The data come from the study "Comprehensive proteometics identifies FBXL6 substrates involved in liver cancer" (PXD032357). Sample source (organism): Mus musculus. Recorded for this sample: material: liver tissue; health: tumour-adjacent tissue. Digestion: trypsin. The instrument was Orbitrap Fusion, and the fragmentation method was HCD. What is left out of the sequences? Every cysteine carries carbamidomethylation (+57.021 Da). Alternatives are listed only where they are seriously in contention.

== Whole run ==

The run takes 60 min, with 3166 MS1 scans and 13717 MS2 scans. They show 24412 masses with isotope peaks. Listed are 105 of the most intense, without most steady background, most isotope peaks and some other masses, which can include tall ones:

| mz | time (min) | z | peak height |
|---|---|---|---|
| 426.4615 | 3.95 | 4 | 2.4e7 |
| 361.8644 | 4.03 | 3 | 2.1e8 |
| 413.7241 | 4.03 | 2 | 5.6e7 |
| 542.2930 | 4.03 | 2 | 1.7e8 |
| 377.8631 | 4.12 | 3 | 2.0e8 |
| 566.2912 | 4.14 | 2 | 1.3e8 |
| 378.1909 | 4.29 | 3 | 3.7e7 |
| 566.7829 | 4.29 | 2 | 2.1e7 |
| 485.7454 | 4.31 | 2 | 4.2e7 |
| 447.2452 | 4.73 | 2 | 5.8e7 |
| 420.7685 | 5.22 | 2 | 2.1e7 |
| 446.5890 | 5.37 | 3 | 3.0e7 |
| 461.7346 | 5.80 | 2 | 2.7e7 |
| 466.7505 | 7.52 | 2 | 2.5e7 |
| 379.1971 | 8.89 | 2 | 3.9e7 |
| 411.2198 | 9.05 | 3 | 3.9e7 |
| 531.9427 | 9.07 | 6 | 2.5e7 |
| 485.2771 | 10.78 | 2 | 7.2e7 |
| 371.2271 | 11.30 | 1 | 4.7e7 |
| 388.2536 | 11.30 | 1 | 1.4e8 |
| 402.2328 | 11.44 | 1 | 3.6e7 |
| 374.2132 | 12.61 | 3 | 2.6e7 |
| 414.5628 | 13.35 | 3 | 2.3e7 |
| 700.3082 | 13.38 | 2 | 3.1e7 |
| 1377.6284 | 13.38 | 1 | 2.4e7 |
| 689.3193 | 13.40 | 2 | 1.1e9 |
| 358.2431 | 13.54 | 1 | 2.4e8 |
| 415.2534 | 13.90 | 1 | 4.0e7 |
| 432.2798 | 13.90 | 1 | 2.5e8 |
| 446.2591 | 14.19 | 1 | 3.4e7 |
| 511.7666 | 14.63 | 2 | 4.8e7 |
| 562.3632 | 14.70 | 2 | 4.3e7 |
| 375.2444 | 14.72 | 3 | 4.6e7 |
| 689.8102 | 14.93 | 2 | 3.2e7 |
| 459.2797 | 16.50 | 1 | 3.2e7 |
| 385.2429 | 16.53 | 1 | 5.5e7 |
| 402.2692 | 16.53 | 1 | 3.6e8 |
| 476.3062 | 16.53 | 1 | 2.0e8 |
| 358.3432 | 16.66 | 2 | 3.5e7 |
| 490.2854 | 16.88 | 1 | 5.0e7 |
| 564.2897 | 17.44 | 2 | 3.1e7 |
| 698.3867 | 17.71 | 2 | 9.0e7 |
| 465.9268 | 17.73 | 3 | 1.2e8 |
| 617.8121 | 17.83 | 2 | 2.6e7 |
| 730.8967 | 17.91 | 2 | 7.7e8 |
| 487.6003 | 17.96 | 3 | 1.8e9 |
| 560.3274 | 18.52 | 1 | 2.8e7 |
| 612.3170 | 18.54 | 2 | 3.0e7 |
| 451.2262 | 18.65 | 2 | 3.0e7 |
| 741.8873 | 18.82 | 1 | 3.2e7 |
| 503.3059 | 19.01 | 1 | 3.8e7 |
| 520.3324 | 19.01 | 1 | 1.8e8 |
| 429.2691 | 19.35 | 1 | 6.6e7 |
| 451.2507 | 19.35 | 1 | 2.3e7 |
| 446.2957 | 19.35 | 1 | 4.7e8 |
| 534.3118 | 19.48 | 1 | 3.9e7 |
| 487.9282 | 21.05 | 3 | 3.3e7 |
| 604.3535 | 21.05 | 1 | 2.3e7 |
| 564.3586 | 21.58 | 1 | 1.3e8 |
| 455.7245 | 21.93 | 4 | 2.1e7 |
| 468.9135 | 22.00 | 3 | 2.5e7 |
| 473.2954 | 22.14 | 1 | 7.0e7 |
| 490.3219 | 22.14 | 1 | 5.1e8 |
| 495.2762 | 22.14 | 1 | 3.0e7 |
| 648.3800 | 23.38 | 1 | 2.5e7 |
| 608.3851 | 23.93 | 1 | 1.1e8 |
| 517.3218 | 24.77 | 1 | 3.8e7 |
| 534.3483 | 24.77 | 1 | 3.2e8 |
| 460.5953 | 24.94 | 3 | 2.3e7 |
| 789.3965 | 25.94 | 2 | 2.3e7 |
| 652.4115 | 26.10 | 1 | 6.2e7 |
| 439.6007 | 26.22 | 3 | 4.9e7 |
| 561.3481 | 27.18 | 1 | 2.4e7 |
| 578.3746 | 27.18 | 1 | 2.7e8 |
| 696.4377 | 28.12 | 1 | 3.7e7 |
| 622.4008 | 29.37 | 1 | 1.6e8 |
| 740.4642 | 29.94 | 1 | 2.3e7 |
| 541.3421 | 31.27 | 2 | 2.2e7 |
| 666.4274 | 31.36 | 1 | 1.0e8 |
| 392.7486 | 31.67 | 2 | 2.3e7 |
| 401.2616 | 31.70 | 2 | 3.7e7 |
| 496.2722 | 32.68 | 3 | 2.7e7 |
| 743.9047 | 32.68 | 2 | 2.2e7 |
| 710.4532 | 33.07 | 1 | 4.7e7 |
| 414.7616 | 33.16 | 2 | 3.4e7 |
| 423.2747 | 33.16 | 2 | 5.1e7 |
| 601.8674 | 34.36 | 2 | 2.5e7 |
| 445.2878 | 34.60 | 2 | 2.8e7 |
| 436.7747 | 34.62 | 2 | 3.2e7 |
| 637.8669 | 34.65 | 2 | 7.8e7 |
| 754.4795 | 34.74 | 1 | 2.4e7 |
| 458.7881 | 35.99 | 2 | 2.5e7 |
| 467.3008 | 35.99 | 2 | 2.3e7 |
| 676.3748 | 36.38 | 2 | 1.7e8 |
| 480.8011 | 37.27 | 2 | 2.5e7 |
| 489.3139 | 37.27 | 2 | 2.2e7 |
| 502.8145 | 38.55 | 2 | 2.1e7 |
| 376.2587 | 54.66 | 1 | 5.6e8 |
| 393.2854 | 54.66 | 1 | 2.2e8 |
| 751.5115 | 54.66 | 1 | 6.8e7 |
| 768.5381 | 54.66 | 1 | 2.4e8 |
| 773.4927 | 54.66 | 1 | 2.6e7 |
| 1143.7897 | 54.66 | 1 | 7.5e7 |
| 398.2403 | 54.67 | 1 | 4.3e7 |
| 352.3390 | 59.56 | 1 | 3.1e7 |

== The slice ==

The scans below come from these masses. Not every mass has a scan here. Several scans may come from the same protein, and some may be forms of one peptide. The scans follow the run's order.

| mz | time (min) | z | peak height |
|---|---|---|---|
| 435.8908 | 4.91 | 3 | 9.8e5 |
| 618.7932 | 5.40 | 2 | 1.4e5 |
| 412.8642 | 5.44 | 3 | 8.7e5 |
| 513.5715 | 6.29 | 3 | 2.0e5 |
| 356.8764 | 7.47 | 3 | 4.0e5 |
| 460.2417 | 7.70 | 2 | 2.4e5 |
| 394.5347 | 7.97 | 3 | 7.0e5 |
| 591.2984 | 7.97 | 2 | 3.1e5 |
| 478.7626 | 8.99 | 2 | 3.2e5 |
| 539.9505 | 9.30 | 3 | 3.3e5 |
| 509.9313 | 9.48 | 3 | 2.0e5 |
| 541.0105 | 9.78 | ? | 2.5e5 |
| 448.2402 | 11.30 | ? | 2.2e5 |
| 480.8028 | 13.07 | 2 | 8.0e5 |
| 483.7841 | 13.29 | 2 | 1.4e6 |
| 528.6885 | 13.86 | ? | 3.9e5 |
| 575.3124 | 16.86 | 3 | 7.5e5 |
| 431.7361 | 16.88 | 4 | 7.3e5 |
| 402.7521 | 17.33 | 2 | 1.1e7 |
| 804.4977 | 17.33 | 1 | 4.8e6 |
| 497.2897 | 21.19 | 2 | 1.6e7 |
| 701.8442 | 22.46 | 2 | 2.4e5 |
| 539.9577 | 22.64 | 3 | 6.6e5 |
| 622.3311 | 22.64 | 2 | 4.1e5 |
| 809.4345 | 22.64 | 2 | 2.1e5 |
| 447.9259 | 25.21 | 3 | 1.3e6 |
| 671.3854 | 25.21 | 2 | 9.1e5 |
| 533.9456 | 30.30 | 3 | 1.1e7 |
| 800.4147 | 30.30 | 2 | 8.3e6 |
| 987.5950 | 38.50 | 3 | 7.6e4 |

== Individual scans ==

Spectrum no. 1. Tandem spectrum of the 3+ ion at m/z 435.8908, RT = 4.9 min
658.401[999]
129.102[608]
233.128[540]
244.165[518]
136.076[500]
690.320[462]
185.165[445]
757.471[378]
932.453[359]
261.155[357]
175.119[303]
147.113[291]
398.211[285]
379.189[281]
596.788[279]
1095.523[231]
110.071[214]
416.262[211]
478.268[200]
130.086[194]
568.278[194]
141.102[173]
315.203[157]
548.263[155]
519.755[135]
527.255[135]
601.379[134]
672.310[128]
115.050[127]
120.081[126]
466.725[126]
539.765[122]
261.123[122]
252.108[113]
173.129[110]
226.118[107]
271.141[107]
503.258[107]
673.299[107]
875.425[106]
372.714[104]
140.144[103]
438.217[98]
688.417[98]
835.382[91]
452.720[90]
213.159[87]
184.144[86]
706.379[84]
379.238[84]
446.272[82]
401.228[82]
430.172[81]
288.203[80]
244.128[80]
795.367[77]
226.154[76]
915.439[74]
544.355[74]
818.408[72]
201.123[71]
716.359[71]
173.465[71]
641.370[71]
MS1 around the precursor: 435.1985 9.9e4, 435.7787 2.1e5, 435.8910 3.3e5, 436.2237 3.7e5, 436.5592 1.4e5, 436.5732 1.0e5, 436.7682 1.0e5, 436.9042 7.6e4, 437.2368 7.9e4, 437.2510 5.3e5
Peak identities:
y1 147.113
y2 261.155
y3 398.211
y4 527.255
y5 690.320
y6 932.453
y6(2+) 466.725
y7 1095.523
y7(2+) 548.263
y8(2+) 596.788
y1-H2O 129.102
y1-NH3 130.086
y2-NH3 244.128
y5-H2O 672.310
y5-NH3 673.299
y6-NH3 915.439
int. YEH 430.172
int. PYK(+114.04) 503.258
int. PYK(+114.04)YE 795.367
immonium H 110.071
immonium Y 136.076
Suggested sequence: IPYK(+114.04)YEHNK
Estimated confidence: 99%
From: Guanine nucleotide-binding protein G(q) subunit alpha (Gnaq, P21279)

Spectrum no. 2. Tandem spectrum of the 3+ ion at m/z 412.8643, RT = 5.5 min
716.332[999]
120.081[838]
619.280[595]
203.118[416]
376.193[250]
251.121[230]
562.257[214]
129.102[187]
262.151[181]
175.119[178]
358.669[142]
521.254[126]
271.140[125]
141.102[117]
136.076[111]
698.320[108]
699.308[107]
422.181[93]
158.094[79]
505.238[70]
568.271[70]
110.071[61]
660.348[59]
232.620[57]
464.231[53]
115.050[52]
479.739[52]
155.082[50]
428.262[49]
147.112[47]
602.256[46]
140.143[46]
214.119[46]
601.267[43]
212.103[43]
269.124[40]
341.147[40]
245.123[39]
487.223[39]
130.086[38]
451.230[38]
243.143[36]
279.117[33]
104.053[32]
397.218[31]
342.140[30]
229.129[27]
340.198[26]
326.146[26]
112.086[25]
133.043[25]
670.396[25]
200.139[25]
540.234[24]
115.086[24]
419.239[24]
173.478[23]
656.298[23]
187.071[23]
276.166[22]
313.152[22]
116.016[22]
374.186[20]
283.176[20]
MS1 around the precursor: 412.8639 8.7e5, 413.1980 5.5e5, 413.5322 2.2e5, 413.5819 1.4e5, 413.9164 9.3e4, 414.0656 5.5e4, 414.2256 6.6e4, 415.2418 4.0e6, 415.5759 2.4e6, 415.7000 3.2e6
Peak identities:
y1 175.119
y2 262.151
y3 376.193
y4 505.238
y5 562.257
y6 619.280
y7 716.332
y7(2+) 358.669
y8(2+) 479.739
b2 279.117
b3 521.254
y1-NH3 158.094
y2-NH3 245.123
y4-H2O 487.223
y6-H2O 601.267
y6-NH3 602.256
y7-H2O 698.320
y7-NH3 699.308
a2 251.121
int. GG 115.050
int. PG 155.082
int. GE 187.071
int. PGG 212.103
int. K(+114.04)P 340.198
int. PGGE 341.147
int. MK(+114.04) 374.186
int. K(+114.04)PG 397.218
immonium M 104.053
immonium R-NH3 112.086
immonium F 120.081
Suggested sequence: FMK(+114.04)PGGENSR
Estimated confidence: 99%
From: Sterol carrier protein 2 (Scp2, P32020)

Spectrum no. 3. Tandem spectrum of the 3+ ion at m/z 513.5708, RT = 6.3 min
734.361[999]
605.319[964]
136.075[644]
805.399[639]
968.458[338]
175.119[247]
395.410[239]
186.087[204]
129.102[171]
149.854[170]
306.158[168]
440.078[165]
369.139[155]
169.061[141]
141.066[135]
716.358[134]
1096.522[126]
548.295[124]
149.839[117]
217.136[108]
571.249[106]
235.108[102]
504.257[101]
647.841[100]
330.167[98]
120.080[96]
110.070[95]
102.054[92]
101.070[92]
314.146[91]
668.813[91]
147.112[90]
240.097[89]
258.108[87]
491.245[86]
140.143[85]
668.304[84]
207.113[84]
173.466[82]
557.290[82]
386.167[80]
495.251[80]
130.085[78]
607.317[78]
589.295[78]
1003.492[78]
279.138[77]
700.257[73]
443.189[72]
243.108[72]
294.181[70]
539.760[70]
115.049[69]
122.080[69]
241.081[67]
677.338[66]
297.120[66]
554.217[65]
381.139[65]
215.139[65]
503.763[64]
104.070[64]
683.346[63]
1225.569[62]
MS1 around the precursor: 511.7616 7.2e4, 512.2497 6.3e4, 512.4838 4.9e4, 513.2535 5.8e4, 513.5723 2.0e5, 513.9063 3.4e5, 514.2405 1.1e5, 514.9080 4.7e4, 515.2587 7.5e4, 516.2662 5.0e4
Peak identities:
y1 175.119
y2 306.158
y3 548.295
y4 605.319
y5 734.361
y6 805.399
y7 968.458
y8 1096.522
y9 1225.569
b2 186.087
b3 314.146
b4 443.189
b5 571.249
y5-H2O 716.358
y8-H2O(2+) 539.760
y10-H2O(2+) 668.304
b2-NH3 169.061
b3-NH3 297.120
b5-NH3 554.217
int. YA-CO 207.113
int. YA 235.108
int. QE-H2O 240.097
int. NQ 243.108
int. QE 258.108
int. QEQ 386.167
immonium Q 101.070
immonium E 102.054
immonium Y 136.075
Suggested sequence: ANQEQYAEGK(+114.04)MR
Estimated confidence: 99%
From: Mortality factor 4-like protein 1 (Morf4l1, P60762)

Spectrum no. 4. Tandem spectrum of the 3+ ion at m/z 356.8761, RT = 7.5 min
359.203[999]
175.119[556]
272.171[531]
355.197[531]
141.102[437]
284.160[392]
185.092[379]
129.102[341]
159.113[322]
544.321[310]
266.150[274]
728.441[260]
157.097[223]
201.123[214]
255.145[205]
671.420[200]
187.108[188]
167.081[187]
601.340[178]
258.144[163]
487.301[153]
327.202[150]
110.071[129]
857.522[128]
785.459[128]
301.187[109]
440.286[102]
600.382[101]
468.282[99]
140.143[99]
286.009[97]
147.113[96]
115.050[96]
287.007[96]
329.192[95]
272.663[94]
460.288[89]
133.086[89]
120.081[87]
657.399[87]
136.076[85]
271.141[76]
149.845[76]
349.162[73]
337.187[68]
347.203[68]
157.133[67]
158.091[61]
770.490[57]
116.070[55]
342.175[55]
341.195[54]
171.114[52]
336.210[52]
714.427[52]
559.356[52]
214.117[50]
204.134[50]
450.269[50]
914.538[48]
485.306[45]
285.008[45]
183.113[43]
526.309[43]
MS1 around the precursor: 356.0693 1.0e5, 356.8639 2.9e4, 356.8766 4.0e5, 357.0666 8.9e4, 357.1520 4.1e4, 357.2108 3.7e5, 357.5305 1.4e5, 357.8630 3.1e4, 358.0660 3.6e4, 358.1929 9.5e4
Peak identities:
y1 175.119
y2 272.171
y3 359.203
y4 601.340
y5 714.427
y6 785.459
b2 185.092
b3 284.160
b4 355.197
b5 468.282
y1-NH3 158.091
y2-NH3 255.145
y3-H2O 341.195
y3-NH3 342.175
b2-H2O 167.081
b3-H2O 266.150
b4-H2O 337.187
b5-H2O 450.269
b6-NH3(2+) 347.203
a2 157.097
a4 327.202
a5 440.286
int. SV-CO 159.113
int. VA 171.114
int. SV 187.108
int. SVA 258.144
Suggested sequence: PSVALK(+114.04)SPR
Estimated confidence: 99%
From: Sterol carrier protein 2 (Scp2, P32020)

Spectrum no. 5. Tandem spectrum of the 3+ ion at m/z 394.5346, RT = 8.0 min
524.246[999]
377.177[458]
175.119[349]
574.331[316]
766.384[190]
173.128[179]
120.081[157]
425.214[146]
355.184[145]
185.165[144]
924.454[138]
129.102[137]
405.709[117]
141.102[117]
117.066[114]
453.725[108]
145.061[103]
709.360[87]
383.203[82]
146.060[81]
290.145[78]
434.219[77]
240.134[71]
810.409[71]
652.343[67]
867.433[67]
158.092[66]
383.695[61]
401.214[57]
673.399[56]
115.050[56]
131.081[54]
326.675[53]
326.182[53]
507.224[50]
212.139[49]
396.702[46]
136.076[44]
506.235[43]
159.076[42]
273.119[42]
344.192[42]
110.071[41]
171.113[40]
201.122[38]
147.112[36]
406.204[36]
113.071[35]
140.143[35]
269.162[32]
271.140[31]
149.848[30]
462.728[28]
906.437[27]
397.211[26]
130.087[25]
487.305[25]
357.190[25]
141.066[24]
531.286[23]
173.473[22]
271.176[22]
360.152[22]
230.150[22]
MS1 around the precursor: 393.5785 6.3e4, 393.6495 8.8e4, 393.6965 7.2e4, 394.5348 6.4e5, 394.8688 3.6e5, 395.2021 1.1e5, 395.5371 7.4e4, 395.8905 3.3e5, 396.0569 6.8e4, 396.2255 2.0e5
Peak identities:
y1 175.119
y2 290.145
y3 377.177
y4 524.246
y5 766.384
y5(2+) 383.695
y6 867.433
y6(2+) 434.219
y7 924.454
y7(2+) 462.728
b2 145.061
y1-NH3 158.092
y2-NH3 273.119
y3-NH3 360.152
y4-H2O 506.235
y4-NH3 507.224
y6-H2O(2+) 425.214
y7-H2O 906.437
y7-H2O(2+) 453.725
b3-H2O 240.134
a2 117.066
a3 230.150
int. GT-CO 131.081
int. GT-H2O 141.066
int. GT 159.076
int. IG 171.113
int. SI-CO 173.128
int. SI 201.122
int. TK(+114.04)-H2O 326.182
int. TK(+114.04) 344.192
int. GTK(+114.04)-H2O 383.203
int. GTK(+114.04) 401.214
immonium F 120.081
Suggested sequence: GSIGTK(+114.04)FSDR
Estimated confidence: 99%
From: Sterol carrier protein 2 (Scp2, P32020)

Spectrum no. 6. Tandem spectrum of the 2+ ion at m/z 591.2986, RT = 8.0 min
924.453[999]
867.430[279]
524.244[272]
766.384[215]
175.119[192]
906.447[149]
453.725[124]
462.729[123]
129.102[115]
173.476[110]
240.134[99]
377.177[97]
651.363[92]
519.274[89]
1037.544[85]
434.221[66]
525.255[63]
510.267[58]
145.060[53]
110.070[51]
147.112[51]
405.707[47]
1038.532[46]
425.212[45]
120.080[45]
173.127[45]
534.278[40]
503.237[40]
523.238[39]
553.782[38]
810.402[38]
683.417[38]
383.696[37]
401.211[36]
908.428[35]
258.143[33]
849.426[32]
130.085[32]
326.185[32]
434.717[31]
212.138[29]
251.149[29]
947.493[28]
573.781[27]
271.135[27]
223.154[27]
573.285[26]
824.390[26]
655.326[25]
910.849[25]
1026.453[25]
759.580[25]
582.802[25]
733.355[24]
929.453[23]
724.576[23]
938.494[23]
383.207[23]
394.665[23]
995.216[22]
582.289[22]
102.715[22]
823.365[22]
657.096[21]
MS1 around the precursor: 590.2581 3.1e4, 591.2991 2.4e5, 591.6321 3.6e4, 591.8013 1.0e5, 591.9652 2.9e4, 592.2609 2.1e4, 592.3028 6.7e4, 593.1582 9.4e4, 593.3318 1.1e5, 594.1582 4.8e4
Same neutral mass as scan 5, at another charge and at about the same time. The peaks in common include scan 5's y3, y4, y5, y5(2+), y6, y6(2+), y7 and y7(2+).
Peak identities:
y1 175.119
y3 377.177
y4 524.244
y5 766.384
y5(2+) 383.696
y6 867.430
y6(2+) 434.221
y7 924.453
y7(2+) 462.729
y8 1037.544
y8(2+) 519.274
b2 145.060
b3 258.143
y6-H2O 849.426
y6-H2O(2+) 425.212
y7-H2O 906.447
y7-H2O(2+) 453.725
y8-H2O(2+) 510.267
y9-H2O(2+) 553.782
b3-H2O 240.134
precursor-H2O(2+) 582.289
int. GTK(+114.04) 401.211
immonium F 120.080
Suggested sequence: GSIGTK(+114.04)FSDR
Estimated confidence: 99%
From: Sterol carrier protein 2 (Scp2, P32020)

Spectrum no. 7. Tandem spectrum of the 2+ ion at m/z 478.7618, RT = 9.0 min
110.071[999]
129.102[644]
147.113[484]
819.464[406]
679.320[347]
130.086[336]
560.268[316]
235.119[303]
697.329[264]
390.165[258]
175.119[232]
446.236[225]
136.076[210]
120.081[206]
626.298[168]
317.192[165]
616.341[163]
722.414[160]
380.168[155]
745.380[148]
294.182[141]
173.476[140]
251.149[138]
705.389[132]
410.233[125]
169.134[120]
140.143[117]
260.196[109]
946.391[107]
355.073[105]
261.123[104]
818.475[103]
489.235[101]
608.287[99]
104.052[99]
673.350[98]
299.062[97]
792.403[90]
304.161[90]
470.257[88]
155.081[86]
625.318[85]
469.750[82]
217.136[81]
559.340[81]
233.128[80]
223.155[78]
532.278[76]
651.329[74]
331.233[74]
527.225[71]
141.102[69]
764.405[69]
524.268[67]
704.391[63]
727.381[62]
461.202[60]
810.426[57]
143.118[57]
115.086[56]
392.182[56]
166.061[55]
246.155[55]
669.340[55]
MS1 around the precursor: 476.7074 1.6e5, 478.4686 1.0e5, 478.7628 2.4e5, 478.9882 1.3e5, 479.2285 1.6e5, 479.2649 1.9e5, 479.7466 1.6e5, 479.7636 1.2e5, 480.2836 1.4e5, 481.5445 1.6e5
Peak identities:
y1 147.113
y2 260.196
y3 331.233
y5 559.340
y6 722.414
y7 819.464
y7(2+) 410.233
b2 235.119
b4 527.225
b5 626.298
b6 697.329
y1-H2O 129.102
y1-NH3 130.086
y6-H2O 704.391
y6-NH3 705.389
b3-H2O 380.168
b5-H2O 608.287
b6-H2O 679.320
b7-H2O 792.403
int. PY-CO 233.128
int. PY 261.123
int. PYE 390.165
int. YEV 392.182
int. PYEV 489.235
int. PYEVA 560.268
int. PYEVAI 673.350
immonium H 110.071
immonium Y 136.076
Suggested sequence: HPYEVAIK
Estimated confidence: 99%
From: Peroxisomal bifunctional enzyme (Ehhadh, Q9DBM2)

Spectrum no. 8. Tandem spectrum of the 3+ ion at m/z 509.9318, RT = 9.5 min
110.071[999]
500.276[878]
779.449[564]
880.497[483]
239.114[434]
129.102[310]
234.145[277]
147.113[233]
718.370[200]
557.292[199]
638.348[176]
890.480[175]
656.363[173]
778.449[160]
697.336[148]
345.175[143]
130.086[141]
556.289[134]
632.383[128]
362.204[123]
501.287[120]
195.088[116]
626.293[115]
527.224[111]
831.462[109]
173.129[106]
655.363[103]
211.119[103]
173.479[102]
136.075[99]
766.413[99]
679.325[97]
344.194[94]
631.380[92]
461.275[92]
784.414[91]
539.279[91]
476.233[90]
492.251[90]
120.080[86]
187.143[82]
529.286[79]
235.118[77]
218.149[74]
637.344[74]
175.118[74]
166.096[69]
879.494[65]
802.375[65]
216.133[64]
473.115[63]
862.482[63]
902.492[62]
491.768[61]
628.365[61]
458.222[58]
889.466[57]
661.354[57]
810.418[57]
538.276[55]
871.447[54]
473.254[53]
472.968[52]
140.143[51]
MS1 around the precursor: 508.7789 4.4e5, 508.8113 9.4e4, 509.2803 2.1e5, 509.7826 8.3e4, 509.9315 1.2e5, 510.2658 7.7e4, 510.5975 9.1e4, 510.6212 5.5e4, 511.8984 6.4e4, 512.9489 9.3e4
Compared with scan 7, this peptide measures about 571.26 Da heavier. The peaks in common include that scan's b2, b4, b5, b6 and y1. Shifted by that mass: scan 7's y2 to 831.462 (y6 here), y3 to 902.492 (y7 here).
Peak identities:
y1 147.113
y2 218.149
y4 476.233
y5 718.370
y6 831.462
y7 902.492
y8(2+) 501.287
b2 235.118
b4 527.224
b5 626.293
b6 697.336
b7 810.418
y1-H2O 129.102
y1-NH3 130.086
y4-H2O 458.222
y9-NH3(2+) 557.292
b6-H2O 679.325
immonium H 110.071
immonium Y 136.075
Suggested sequence: HPYEVAIK(+114.04)EEAK
Estimated confidence: 99%
From: Peroxisomal bifunctional enzyme (Ehhadh, Q9DBM2)
Likely interfering peptide: HTFGLVQSK [z=2] - y2 234.145, b2 239.114, y3 362.204, b5 556.289, y6 631.380, y7 778.449, y8 879.494

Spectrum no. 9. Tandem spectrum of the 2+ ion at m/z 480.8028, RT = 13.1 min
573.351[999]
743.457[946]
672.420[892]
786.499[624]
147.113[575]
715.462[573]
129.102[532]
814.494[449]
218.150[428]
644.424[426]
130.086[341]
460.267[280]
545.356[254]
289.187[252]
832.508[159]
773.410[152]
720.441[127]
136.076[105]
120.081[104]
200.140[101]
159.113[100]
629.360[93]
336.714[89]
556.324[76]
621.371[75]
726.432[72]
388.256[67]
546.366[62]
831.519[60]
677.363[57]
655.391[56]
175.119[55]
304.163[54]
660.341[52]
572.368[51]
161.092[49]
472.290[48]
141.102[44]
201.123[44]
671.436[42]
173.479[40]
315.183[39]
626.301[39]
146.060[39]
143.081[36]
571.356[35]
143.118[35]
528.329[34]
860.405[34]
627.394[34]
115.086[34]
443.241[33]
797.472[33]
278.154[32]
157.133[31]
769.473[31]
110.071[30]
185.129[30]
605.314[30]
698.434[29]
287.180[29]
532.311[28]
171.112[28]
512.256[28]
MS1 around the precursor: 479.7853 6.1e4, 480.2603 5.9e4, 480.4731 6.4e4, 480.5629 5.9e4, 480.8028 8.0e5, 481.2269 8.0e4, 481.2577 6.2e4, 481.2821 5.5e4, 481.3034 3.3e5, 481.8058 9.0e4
Peak identities:
y1 147.113
y2 218.150
y3 289.187
y4 388.256
b4 460.267
b5 573.351
b5(2+) 287.180
b6 672.420
b6(2+) 336.714
b7 743.457
b8 814.494
y1-H2O 129.102
y1-NH3 130.086
y2-H2O 200.140
y2-NH3 201.123
b4-NH3 443.241
b5-NH3 556.324
b6-NH3 655.391
b7-NH3 726.432
b8-NH3 797.472
a5 545.356
a6 644.424
a7 715.462
a8 786.499
precursor-NH3(2+) 472.290
int. AA-CO 115.086
int. AA 143.081
int. VA-CO 143.118
int. VA 171.112
int. GVF 304.163
immonium F 120.081
Suggested sequence: RGVFIVAAK
Estimated confidence: 99%
From: 3-ketoacyl-CoA thiolase, mitochondrial (Acaa2, Q8BWT1)

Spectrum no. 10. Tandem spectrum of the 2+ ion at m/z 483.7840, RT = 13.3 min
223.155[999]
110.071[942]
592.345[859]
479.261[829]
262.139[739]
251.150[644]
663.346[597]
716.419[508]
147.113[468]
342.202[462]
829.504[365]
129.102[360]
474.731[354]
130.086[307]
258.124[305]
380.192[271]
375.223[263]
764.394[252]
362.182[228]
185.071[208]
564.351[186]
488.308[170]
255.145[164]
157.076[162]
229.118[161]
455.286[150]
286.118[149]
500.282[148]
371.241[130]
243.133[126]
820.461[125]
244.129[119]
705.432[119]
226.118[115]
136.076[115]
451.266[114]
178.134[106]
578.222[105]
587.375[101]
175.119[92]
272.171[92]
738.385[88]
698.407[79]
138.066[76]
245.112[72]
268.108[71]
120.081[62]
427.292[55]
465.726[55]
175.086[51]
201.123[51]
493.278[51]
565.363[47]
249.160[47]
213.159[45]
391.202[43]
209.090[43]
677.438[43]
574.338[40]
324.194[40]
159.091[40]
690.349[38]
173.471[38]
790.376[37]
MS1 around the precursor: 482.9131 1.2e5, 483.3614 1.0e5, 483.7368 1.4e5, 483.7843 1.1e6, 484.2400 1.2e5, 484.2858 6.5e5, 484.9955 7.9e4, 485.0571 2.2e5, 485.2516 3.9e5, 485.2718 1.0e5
Peak identities:
y1 147.113
y2 262.139
y3 375.223
y4 488.308
y5 587.375
y6 716.419
y7 829.504
b2 251.150
b3 380.192
b4 479.261
b5 592.345
b6 705.432
b7 820.461
y1-H2O 129.102
y1-NH3 130.086
y2-H2O 244.129
y2-NH3 245.112
y6-H2O 698.407
b3-H2O 362.182
b5-H2O 574.338
a2 223.155
a4 451.266
a5 564.351
a6 677.438
int. EV-CO 201.123
int. VL 213.159
int. EV 229.118
int. IE 243.133
int. IEV-H2O 324.194
int. IEV 342.202
int. IEVL 455.286
immonium H 110.071
Suggested sequence: HIEVLIDK
Estimated confidence: 99%
From: Sterol carrier protein 2 (Scp2, P32020)

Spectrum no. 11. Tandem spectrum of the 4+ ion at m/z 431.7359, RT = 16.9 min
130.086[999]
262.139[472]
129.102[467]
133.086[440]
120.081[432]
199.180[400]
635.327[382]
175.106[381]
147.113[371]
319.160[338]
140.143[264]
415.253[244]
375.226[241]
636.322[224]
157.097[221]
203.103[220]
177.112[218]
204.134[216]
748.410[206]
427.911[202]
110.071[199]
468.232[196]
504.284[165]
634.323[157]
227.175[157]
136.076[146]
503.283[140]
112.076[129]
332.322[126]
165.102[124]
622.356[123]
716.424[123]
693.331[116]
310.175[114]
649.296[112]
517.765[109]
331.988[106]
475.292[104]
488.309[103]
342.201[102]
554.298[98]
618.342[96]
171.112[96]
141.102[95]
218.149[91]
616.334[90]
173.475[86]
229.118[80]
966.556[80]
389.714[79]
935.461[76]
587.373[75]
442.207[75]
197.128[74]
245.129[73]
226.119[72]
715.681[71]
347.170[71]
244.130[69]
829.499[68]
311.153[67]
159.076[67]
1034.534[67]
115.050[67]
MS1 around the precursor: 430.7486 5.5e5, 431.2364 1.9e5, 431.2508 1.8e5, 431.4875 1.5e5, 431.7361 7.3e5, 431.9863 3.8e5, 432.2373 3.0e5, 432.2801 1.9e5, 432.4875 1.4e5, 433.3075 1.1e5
Compared with scan 10, this peptide measures about 757.36 Da heavier. The peaks in common include scan 10's y1, y2, y3, y4, y5, y6 and y7.
Peak identities:
y1 147.113
y2 262.139
y3 375.226
y4 488.309
y5 587.373
y6 716.424
y7 829.499
y7(2+) 415.253
y8 966.556
b2 203.103
y1-H2O 129.102
y1-NH3 130.086
y2-H2O 244.130
a2 175.106
int. IEV 342.201
int. PTDK(+114.04)H 693.331
immonium H 110.071
Suggested sequence: TTPTDK(+114.04)HIEVLIDK
Estimated confidence: 99%
From: Sterol carrier protein 2 (Scp2, P32020)

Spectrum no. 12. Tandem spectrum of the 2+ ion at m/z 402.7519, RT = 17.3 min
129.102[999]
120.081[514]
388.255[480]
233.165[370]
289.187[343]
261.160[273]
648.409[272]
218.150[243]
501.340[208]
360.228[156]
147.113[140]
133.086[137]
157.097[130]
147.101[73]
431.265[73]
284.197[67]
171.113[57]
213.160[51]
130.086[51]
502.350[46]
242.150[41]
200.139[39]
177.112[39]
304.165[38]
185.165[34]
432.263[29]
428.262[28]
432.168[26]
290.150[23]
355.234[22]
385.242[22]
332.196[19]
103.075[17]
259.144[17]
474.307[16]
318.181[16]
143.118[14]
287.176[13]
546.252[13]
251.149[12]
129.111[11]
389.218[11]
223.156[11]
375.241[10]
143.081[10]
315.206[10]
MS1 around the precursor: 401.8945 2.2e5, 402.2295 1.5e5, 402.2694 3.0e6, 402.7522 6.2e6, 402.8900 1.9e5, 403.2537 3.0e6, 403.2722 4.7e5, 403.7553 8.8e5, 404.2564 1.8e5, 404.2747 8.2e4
Relative to scan 9, this peptide measures about 156.10 Da lighter. Recurring here: that scan's y1, y2, y3 and y4. Shifted by that mass: that scan's b4 to 304.165 (b3 here).
Peak identities:
y1 147.113
y2 218.150
y3 289.187
y4 388.255
y5 501.340
y6 648.409
b2 157.097
b3 304.165
y1-NH3 130.086
y2-H2O 200.139
a2 129.102
int. AA 143.081
int. VA-CO 143.118
int. VA 171.113
int. IV-CO 185.165
int. IV 213.160
int. FI-CO 233.165
int. VAA 242.150
int. FI 261.160
int. IVA 284.197
int. IVAA 355.234
int. VFI 360.228
int. FIVA 431.265
immonium F 120.081
Suggested sequence: GVFIVAAK
Estimated confidence: 99%
From: 3-ketoacyl-CoA thiolase, mitochondrial (Acaa2, Q8BWT1)

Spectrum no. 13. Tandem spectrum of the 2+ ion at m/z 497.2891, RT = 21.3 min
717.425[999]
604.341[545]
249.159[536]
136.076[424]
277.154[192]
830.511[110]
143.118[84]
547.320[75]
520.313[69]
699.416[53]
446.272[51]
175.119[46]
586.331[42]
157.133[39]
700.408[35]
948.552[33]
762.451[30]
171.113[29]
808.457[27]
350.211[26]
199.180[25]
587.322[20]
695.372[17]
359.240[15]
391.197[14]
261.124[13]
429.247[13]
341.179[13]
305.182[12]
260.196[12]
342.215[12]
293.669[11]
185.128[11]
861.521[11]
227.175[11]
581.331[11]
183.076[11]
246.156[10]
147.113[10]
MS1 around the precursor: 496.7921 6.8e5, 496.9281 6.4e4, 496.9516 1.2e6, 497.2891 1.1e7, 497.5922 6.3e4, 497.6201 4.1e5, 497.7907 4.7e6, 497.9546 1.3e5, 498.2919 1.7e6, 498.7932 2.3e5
Peak identities: nothing assigned
Suggested sequence: none found

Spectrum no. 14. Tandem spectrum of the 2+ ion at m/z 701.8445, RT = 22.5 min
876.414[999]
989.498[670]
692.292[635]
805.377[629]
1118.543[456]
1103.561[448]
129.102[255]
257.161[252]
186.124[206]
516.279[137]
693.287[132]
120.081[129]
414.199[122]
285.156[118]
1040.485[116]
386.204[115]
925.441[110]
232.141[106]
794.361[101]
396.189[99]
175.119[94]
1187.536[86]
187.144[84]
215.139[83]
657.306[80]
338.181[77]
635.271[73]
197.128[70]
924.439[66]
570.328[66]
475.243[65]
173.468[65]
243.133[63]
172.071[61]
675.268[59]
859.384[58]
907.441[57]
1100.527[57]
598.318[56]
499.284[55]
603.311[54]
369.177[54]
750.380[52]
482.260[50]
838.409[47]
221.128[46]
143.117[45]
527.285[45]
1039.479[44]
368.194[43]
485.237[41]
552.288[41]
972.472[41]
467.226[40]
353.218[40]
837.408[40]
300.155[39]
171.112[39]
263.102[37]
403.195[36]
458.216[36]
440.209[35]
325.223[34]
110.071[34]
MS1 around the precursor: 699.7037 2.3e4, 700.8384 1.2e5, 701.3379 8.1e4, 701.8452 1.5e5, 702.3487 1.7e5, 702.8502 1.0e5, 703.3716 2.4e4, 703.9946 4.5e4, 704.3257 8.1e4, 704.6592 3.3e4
Peak identities:
y1 175.119
y2 338.181
y3 475.243
y4 635.271
y5 692.292
y6 805.377
y6(2+) 403.195
y7 876.414
y8 989.498
y9 1118.543
b3 172.071
b4 285.156
b5 414.199
b6 527.285
b7 598.318
y3-NH3 458.216
y5-NH3 675.268
y7-NH3 859.384
y8-NH3 972.472
y9-H2O 1100.527
b5-H2O 396.189
a4 257.161
a5 386.204
a6 499.284
a7 570.328
int. GL-CO 143.117
int. GL 171.112
int. LE-CO 215.139
int. LE 243.133
int. GLE 300.155
immonium H 110.071
Suggested sequence: GGGLELALGCHYR
Estimated confidence: 90%
From: Peroxisomal bifunctional enzyme (Ehhadh, Q9DBM2)

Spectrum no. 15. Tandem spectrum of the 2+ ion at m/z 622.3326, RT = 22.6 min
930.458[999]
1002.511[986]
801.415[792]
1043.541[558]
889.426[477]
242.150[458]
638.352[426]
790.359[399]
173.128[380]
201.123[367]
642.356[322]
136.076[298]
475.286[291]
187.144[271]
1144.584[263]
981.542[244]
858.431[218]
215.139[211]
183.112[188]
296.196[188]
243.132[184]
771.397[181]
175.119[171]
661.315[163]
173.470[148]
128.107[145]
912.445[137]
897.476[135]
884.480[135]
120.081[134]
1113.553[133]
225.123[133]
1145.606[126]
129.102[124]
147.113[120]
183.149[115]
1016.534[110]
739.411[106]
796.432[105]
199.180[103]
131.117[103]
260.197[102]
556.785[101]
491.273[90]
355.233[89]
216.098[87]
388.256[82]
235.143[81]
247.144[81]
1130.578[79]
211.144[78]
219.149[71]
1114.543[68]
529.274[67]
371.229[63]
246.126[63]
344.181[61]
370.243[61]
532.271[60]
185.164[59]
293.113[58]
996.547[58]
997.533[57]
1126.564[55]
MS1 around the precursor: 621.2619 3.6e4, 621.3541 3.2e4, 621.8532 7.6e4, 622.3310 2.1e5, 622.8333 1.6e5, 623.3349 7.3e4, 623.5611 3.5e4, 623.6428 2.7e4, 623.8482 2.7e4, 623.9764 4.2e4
Peak identities:
y1 147.113
y2 260.197
y3 388.256
y4 475.286
y5 638.352
y6 801.415
y7 930.458
y8 1043.541
y9 1144.584
b2 201.123
y1-H2O 129.102
y3-H2O 370.243
y3-NH3 371.229
y7-H2O 912.445
b2-H2O 183.112
b3-H2O 296.196
a2 173.128
int. TI-CO 187.144
int. TI 215.139
int. SQ 216.098
int. IE-H2O 225.123
int. QL 242.150
int. IE 243.132
int. EY 293.113
int. TIE 344.181
immonium Y 136.076
Suggested sequence: VTIEYYSQLK
Estimated confidence: 99%
From: 4-trimethylaminobutyraldehyde dehydrogenase (Aldh9a1, Q9JLJ2)
Likely interfering peptide: VFVTGPLPAEGR [z=2] - y1 175.119, b2 247.144, y5 529.274, y6 642.356, y7 739.411, y8 796.432, y9 897.476, y10 996.547

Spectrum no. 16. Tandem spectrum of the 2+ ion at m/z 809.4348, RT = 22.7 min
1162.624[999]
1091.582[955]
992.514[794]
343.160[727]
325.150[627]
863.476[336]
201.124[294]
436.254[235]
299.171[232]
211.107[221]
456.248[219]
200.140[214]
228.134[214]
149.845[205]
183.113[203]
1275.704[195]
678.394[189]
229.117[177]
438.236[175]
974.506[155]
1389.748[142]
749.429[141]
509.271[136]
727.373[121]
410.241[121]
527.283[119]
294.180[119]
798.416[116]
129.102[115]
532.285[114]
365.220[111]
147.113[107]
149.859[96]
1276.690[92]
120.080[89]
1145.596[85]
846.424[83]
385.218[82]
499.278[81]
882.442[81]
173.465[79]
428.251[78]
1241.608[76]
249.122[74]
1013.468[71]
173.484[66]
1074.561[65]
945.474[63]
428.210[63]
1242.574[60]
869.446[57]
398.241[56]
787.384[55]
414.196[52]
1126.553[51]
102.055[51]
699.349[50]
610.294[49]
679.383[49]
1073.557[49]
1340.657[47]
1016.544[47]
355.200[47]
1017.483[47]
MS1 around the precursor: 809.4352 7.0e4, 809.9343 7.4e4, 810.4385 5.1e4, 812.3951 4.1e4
Peak identities:
y1 147.113
y2 294.180
y3 365.220
y4 436.254
y5 678.394
y6 749.429
y7 863.476
y8 992.514
y9 1091.582
y10 1162.624
y11 1275.704
y12 1389.748
b2 229.117
b3 343.160
b4 456.248
b5 527.283
y1-H2O 129.102
y8-H2O 974.506
y9-NH3 1074.561
y10-NH3 1145.596
b2-H2O 211.107
b3-H2O 325.150
b4-H2O 438.236
b5-H2O 509.271
b13-H2O(2+) 727.373
a1 102.055
a2 201.124
a4 428.251
int. NL-CO 200.140
int. NL 228.134
int. NLA 299.171
int. AK(+114.04)A 385.218
int. VNLA 398.241
int. AVEN 414.196
int. K(+114.04)AAF 532.285
immonium F 120.080
Suggested sequence: EVNLAVENAK(+114.04)AAFK
Estimated confidence: 99%
From: 4-trimethylaminobutyraldehyde dehydrogenase (Aldh9a1, Q9JLJ2)

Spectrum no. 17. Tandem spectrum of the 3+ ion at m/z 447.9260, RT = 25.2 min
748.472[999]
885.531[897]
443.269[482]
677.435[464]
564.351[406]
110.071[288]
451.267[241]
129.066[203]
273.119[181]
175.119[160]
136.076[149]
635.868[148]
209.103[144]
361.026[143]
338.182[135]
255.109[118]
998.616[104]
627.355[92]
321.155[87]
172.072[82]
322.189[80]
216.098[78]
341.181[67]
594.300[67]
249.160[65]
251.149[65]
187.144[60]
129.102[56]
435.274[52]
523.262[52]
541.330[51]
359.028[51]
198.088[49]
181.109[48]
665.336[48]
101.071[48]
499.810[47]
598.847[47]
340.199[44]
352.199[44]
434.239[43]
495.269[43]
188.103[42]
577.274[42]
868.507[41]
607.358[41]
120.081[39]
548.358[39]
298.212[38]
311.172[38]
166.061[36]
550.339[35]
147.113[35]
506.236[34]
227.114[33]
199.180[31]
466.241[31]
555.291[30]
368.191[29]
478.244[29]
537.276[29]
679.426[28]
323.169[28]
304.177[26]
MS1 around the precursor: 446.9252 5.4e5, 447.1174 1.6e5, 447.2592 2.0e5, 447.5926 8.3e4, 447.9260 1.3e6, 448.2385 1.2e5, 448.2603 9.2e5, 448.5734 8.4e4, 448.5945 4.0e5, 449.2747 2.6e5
Peak identities:
y1 175.119
y2 338.182
y3 451.267
y4 564.351
y5 677.435
y6 748.472
y7 885.531
y7(2+) 443.269
y8 998.616
y8(2+) 499.810
y9(2+) 550.339
y10(2+) 607.358
y11(2+) 635.868
b2 129.066
b6 594.300
b7 665.336
y2-NH3 321.155
y3-NH3 434.239
y7-NH3 868.507
y9-H2O(2+) 541.330
y10-NH3(2+) 598.847
y11-NH3(2+) 627.355
b6-NH3 577.274
a2 101.071
int. GN 172.072
int. HA-CO 181.109
int. NT-CO 188.103
int. NT-H2O 198.088
int. HA 209.103
int. NT 216.098
int. IH 251.149
int. GNT-H2O 255.109
int. GNT 273.119
int. AIL 298.212
int. IHA 322.189
int. TIH 352.199
int. IHAI 435.274
int. NTIH 466.241
immonium H 110.071
immonium Y 136.076
Suggested sequence: AGNTIHAILLYR
Estimated confidence: 99%
From: Carnitine O-palmitoyltransferase 1, liver isoform (Cpt1a, P97742)

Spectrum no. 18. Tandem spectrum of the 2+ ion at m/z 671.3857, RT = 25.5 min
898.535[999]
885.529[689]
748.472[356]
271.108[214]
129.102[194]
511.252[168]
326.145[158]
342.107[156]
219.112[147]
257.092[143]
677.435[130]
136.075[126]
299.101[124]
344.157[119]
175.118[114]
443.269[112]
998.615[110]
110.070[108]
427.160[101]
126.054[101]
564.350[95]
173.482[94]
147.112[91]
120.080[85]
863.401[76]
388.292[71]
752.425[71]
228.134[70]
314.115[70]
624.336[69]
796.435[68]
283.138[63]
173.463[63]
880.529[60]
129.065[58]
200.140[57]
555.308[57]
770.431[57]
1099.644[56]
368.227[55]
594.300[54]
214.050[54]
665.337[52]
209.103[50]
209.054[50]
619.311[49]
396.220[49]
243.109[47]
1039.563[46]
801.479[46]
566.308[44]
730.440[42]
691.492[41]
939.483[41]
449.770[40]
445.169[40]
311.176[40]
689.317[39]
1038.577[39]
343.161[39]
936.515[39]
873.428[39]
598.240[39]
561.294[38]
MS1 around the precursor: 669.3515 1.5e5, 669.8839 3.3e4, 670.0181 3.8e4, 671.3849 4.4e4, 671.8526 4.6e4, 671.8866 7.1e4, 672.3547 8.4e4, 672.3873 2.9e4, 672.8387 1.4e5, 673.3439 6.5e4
Same neutral mass as scan 17, at another charge and at about the same time. Recurring here: that scan's b7, y1, y4, y5, y6, y7, y7(2+) and y8.
Peak identities:
y1 175.118
y4 564.350
y5 677.435
y6 748.472
y7 885.529
y7(2+) 443.269
y8 998.615
b2 129.065
b3 243.109
b4 344.157
b6 594.300
b7 665.337
b4-H2O 326.145
a6 566.308
immonium H 110.070
immonium Y 136.075
Suggested sequence: AGNTIHAILLYR
Estimated confidence: 99%
From: Carnitine O-palmitoyltransferase 1, liver isoform (Cpt1a, P97742)

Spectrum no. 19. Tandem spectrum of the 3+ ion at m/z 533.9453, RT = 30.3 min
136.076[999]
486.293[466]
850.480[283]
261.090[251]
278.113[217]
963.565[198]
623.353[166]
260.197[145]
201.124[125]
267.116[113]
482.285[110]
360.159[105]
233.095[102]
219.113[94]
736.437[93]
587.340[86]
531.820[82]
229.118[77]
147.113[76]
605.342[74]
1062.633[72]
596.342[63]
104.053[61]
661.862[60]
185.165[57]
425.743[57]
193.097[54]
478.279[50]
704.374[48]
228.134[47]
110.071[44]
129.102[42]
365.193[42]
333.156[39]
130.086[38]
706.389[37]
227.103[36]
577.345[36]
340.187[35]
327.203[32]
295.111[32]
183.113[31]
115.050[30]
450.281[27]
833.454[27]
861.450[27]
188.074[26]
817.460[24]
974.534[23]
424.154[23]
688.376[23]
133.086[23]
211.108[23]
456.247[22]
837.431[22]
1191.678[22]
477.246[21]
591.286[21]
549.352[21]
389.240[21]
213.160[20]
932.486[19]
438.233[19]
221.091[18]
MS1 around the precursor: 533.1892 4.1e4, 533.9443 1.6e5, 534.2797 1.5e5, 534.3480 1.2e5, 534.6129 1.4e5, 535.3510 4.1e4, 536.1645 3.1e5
Peak identities:
y1 147.113
y2 260.197
y3 389.240
y4 486.293
y5 623.353
y6 736.437
y7 850.480
y7(2+) 425.743
y8 963.565
y8(2+) 482.285
y9 1062.633
y9(2+) 531.820
y10 1191.678
y10(2+) 596.342
y11(2+) 661.862
b2 115.050
b3 278.113
y1-H2O 129.102
y1-NH3 130.086
y5-H2O 605.342
y7-NH3 833.454
y10-H2O(2+) 587.340
int. VI-CO 185.165
int. GY-CO 193.097
int. EV-CO 201.124
int. EV-H2O 211.108
int. VI 213.160
int. GY 221.091
int. PE 227.103
int. IN 228.134
int. EV 229.118
int. ME-CO 233.095
int. ME 261.090
int. YM-CO 267.116
int. YM 295.111
int. VIN 327.203
int. PEI 340.187
int. MEV 360.159
int. NLH 365.193
int. YME 424.154
int. EVIN 456.247
int. LHPE 477.246
int. INLH 478.279
immonium M 104.053
immonium H 110.071
immonium Y 136.076
Suggested sequence: GGYMEVINLHPEIK
Estimated confidence: 99%
From: Alanine aminotransferase 2 (Gpt2, Q8BGT5)

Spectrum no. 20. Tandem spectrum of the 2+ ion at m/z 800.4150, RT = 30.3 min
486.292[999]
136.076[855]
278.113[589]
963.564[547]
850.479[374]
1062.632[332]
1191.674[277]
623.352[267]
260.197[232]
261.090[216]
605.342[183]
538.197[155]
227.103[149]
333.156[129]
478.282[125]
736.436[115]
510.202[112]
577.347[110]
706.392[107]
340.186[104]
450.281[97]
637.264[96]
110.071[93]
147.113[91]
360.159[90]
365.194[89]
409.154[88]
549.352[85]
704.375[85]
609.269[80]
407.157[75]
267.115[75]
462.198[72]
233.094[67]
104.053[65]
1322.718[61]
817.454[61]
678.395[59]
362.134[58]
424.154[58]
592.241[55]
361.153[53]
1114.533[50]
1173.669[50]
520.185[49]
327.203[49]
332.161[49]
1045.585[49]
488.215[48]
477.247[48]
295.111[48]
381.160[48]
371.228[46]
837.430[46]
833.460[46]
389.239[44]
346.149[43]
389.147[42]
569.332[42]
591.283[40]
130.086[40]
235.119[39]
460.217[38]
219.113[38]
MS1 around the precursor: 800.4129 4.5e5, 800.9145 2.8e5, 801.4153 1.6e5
The same neutral mass as scan 19, at another charge and at about the same time. Recurring here: that scan's y3, y4, y5, y6, y7, y8, y9 and y10.
Peak identities:
y1 147.113
y2 260.197
y3 389.239
y4 486.292
y5 623.352
y6 736.436
y7 850.479
y8 963.564
y9 1062.632
y10 1191.674
y11 1322.718
b3 278.113
b4 409.154
b5 538.197
b6 637.264
b10 1114.533
y1-NH3 130.086
y3-H2O 371.228
y5-H2O 605.342
y7-NH3 833.460
y10-H2O 1173.669
b5-H2O 520.185
a4 381.160
a5 510.202
a6 609.269
int. PE 227.103
int. ME-CO 233.094
int. HP 235.119
int. ME 261.090
int. YM-CO 267.115
int. YM 295.111
int. VIN 327.203
int. PEI 340.186
int. MEV 360.159
int. NLH 365.194
int. YME 424.154
int. LHPE 477.247
immonium M 104.053
immonium H 110.071
immonium Y 136.076
Suggested sequence: GGYMEVINLHPEIK
Estimated confidence: 99%
From: Alanine aminotransferase 2 (Gpt2, Q8BGT5)

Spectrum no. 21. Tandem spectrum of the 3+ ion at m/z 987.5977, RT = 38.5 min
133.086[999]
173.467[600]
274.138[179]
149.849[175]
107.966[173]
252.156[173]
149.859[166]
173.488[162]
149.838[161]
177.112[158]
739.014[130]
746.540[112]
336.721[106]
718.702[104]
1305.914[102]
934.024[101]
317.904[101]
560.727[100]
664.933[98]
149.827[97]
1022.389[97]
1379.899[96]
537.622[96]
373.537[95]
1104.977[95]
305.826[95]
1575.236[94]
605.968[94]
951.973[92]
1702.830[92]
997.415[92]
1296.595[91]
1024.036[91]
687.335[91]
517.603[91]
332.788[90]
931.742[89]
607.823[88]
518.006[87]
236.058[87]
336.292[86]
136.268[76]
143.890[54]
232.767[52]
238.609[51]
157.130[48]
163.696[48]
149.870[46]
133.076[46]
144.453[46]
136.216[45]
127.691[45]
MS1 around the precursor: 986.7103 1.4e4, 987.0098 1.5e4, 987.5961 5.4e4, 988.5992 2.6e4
Peak identities: nothing assigned
Suggested sequence: no peptide assigned

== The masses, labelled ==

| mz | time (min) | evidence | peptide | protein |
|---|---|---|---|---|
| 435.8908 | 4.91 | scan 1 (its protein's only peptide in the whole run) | IPYK(+114.04)YEHNK | Gnaq (rests on one peptide) |
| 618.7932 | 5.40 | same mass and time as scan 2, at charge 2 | FMK(+114.04)PGGENSR | Scp2 |
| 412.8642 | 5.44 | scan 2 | FMK(+114.04)PGGENSR | Scp2 |
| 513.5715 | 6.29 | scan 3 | ANQEQYAEGK(+114.04)MR | Morf4l1 |
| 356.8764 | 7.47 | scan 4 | PSVALK(+114.04)SPR | Scp2 |
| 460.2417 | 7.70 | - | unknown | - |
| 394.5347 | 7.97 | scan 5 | GSIGTK(+114.04)FSDR | Scp2 |
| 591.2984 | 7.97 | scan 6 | GSIGTK(+114.04)FSDR | Scp2 |
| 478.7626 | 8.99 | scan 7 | HPYEVAIK | Ehhadh |
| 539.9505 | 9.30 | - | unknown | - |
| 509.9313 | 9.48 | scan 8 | HPYEVAIK(+114.04)EEAK | Ehhadh |
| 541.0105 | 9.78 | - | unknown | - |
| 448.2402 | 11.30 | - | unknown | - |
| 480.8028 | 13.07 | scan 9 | RGVFIVAAK | Acaa2 |
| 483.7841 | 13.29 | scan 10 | HIEVLIDK | Scp2 |
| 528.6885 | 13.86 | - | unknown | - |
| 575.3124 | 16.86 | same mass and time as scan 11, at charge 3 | TTPTDK(+114.04)HIEVLIDK | Scp2 |
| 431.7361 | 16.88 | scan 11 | TTPTDK(+114.04)HIEVLIDK | Scp2 |
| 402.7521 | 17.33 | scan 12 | GVFIVAAK | Acaa2 |
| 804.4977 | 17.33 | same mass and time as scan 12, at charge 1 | GVFIVAAK | Acaa2 |
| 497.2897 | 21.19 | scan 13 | unknown | - |
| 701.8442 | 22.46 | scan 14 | GGGLELALGCHYR | Ehhadh |
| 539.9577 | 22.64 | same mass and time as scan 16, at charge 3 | EVNLAVENAK(+114.04)AAFK | Aldh9a1 |
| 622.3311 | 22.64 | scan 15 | VTIEYYSQLK | Aldh9a1 |
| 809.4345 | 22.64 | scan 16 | EVNLAVENAK(+114.04)AAFK | Aldh9a1 |
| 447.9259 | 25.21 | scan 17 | AGNTIHAILLYR | Cpt1a |
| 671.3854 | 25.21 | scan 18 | AGNTIHAILLYR | Cpt1a |
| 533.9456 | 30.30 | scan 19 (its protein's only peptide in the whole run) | GGYMEVINLHPEIK | Gpt2 (rests on one peptide) |
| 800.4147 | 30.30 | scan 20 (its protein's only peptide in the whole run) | GGYMEVINLHPEIK | Gpt2 (rests on one peptide) |
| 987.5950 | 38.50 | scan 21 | unknown | - |

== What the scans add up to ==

- Scans 2, 4, 5, 6, 10 and 11: 5 peptides of Sterol carrier protein 2 (Scp2, P32020). These scans cover residues 2-10, 24-33 and 127-150 of its 547 residues.
- Scans 7, 8 and 14: 3 peptides of Peroxisomal bifunctional enzyme (Ehhadh, Q9DBM2). These scans cover residues 98-110 and 241-252 of its 718 residues.
- Scans 9 and 12: 2 peptides of 3-ketoacyl-CoA thiolase, mitochondrial (Acaa2, Q8BWT1). These scans cover residues 5-13 of its 397 residues.
- Scans 15 and 16: 2 peptides of 4-trimethylaminobutyraldehyde dehydrogenase (Aldh9a1, Q9JLJ2). These scans cover residues 50-63 and 472-481 of its 494 residues.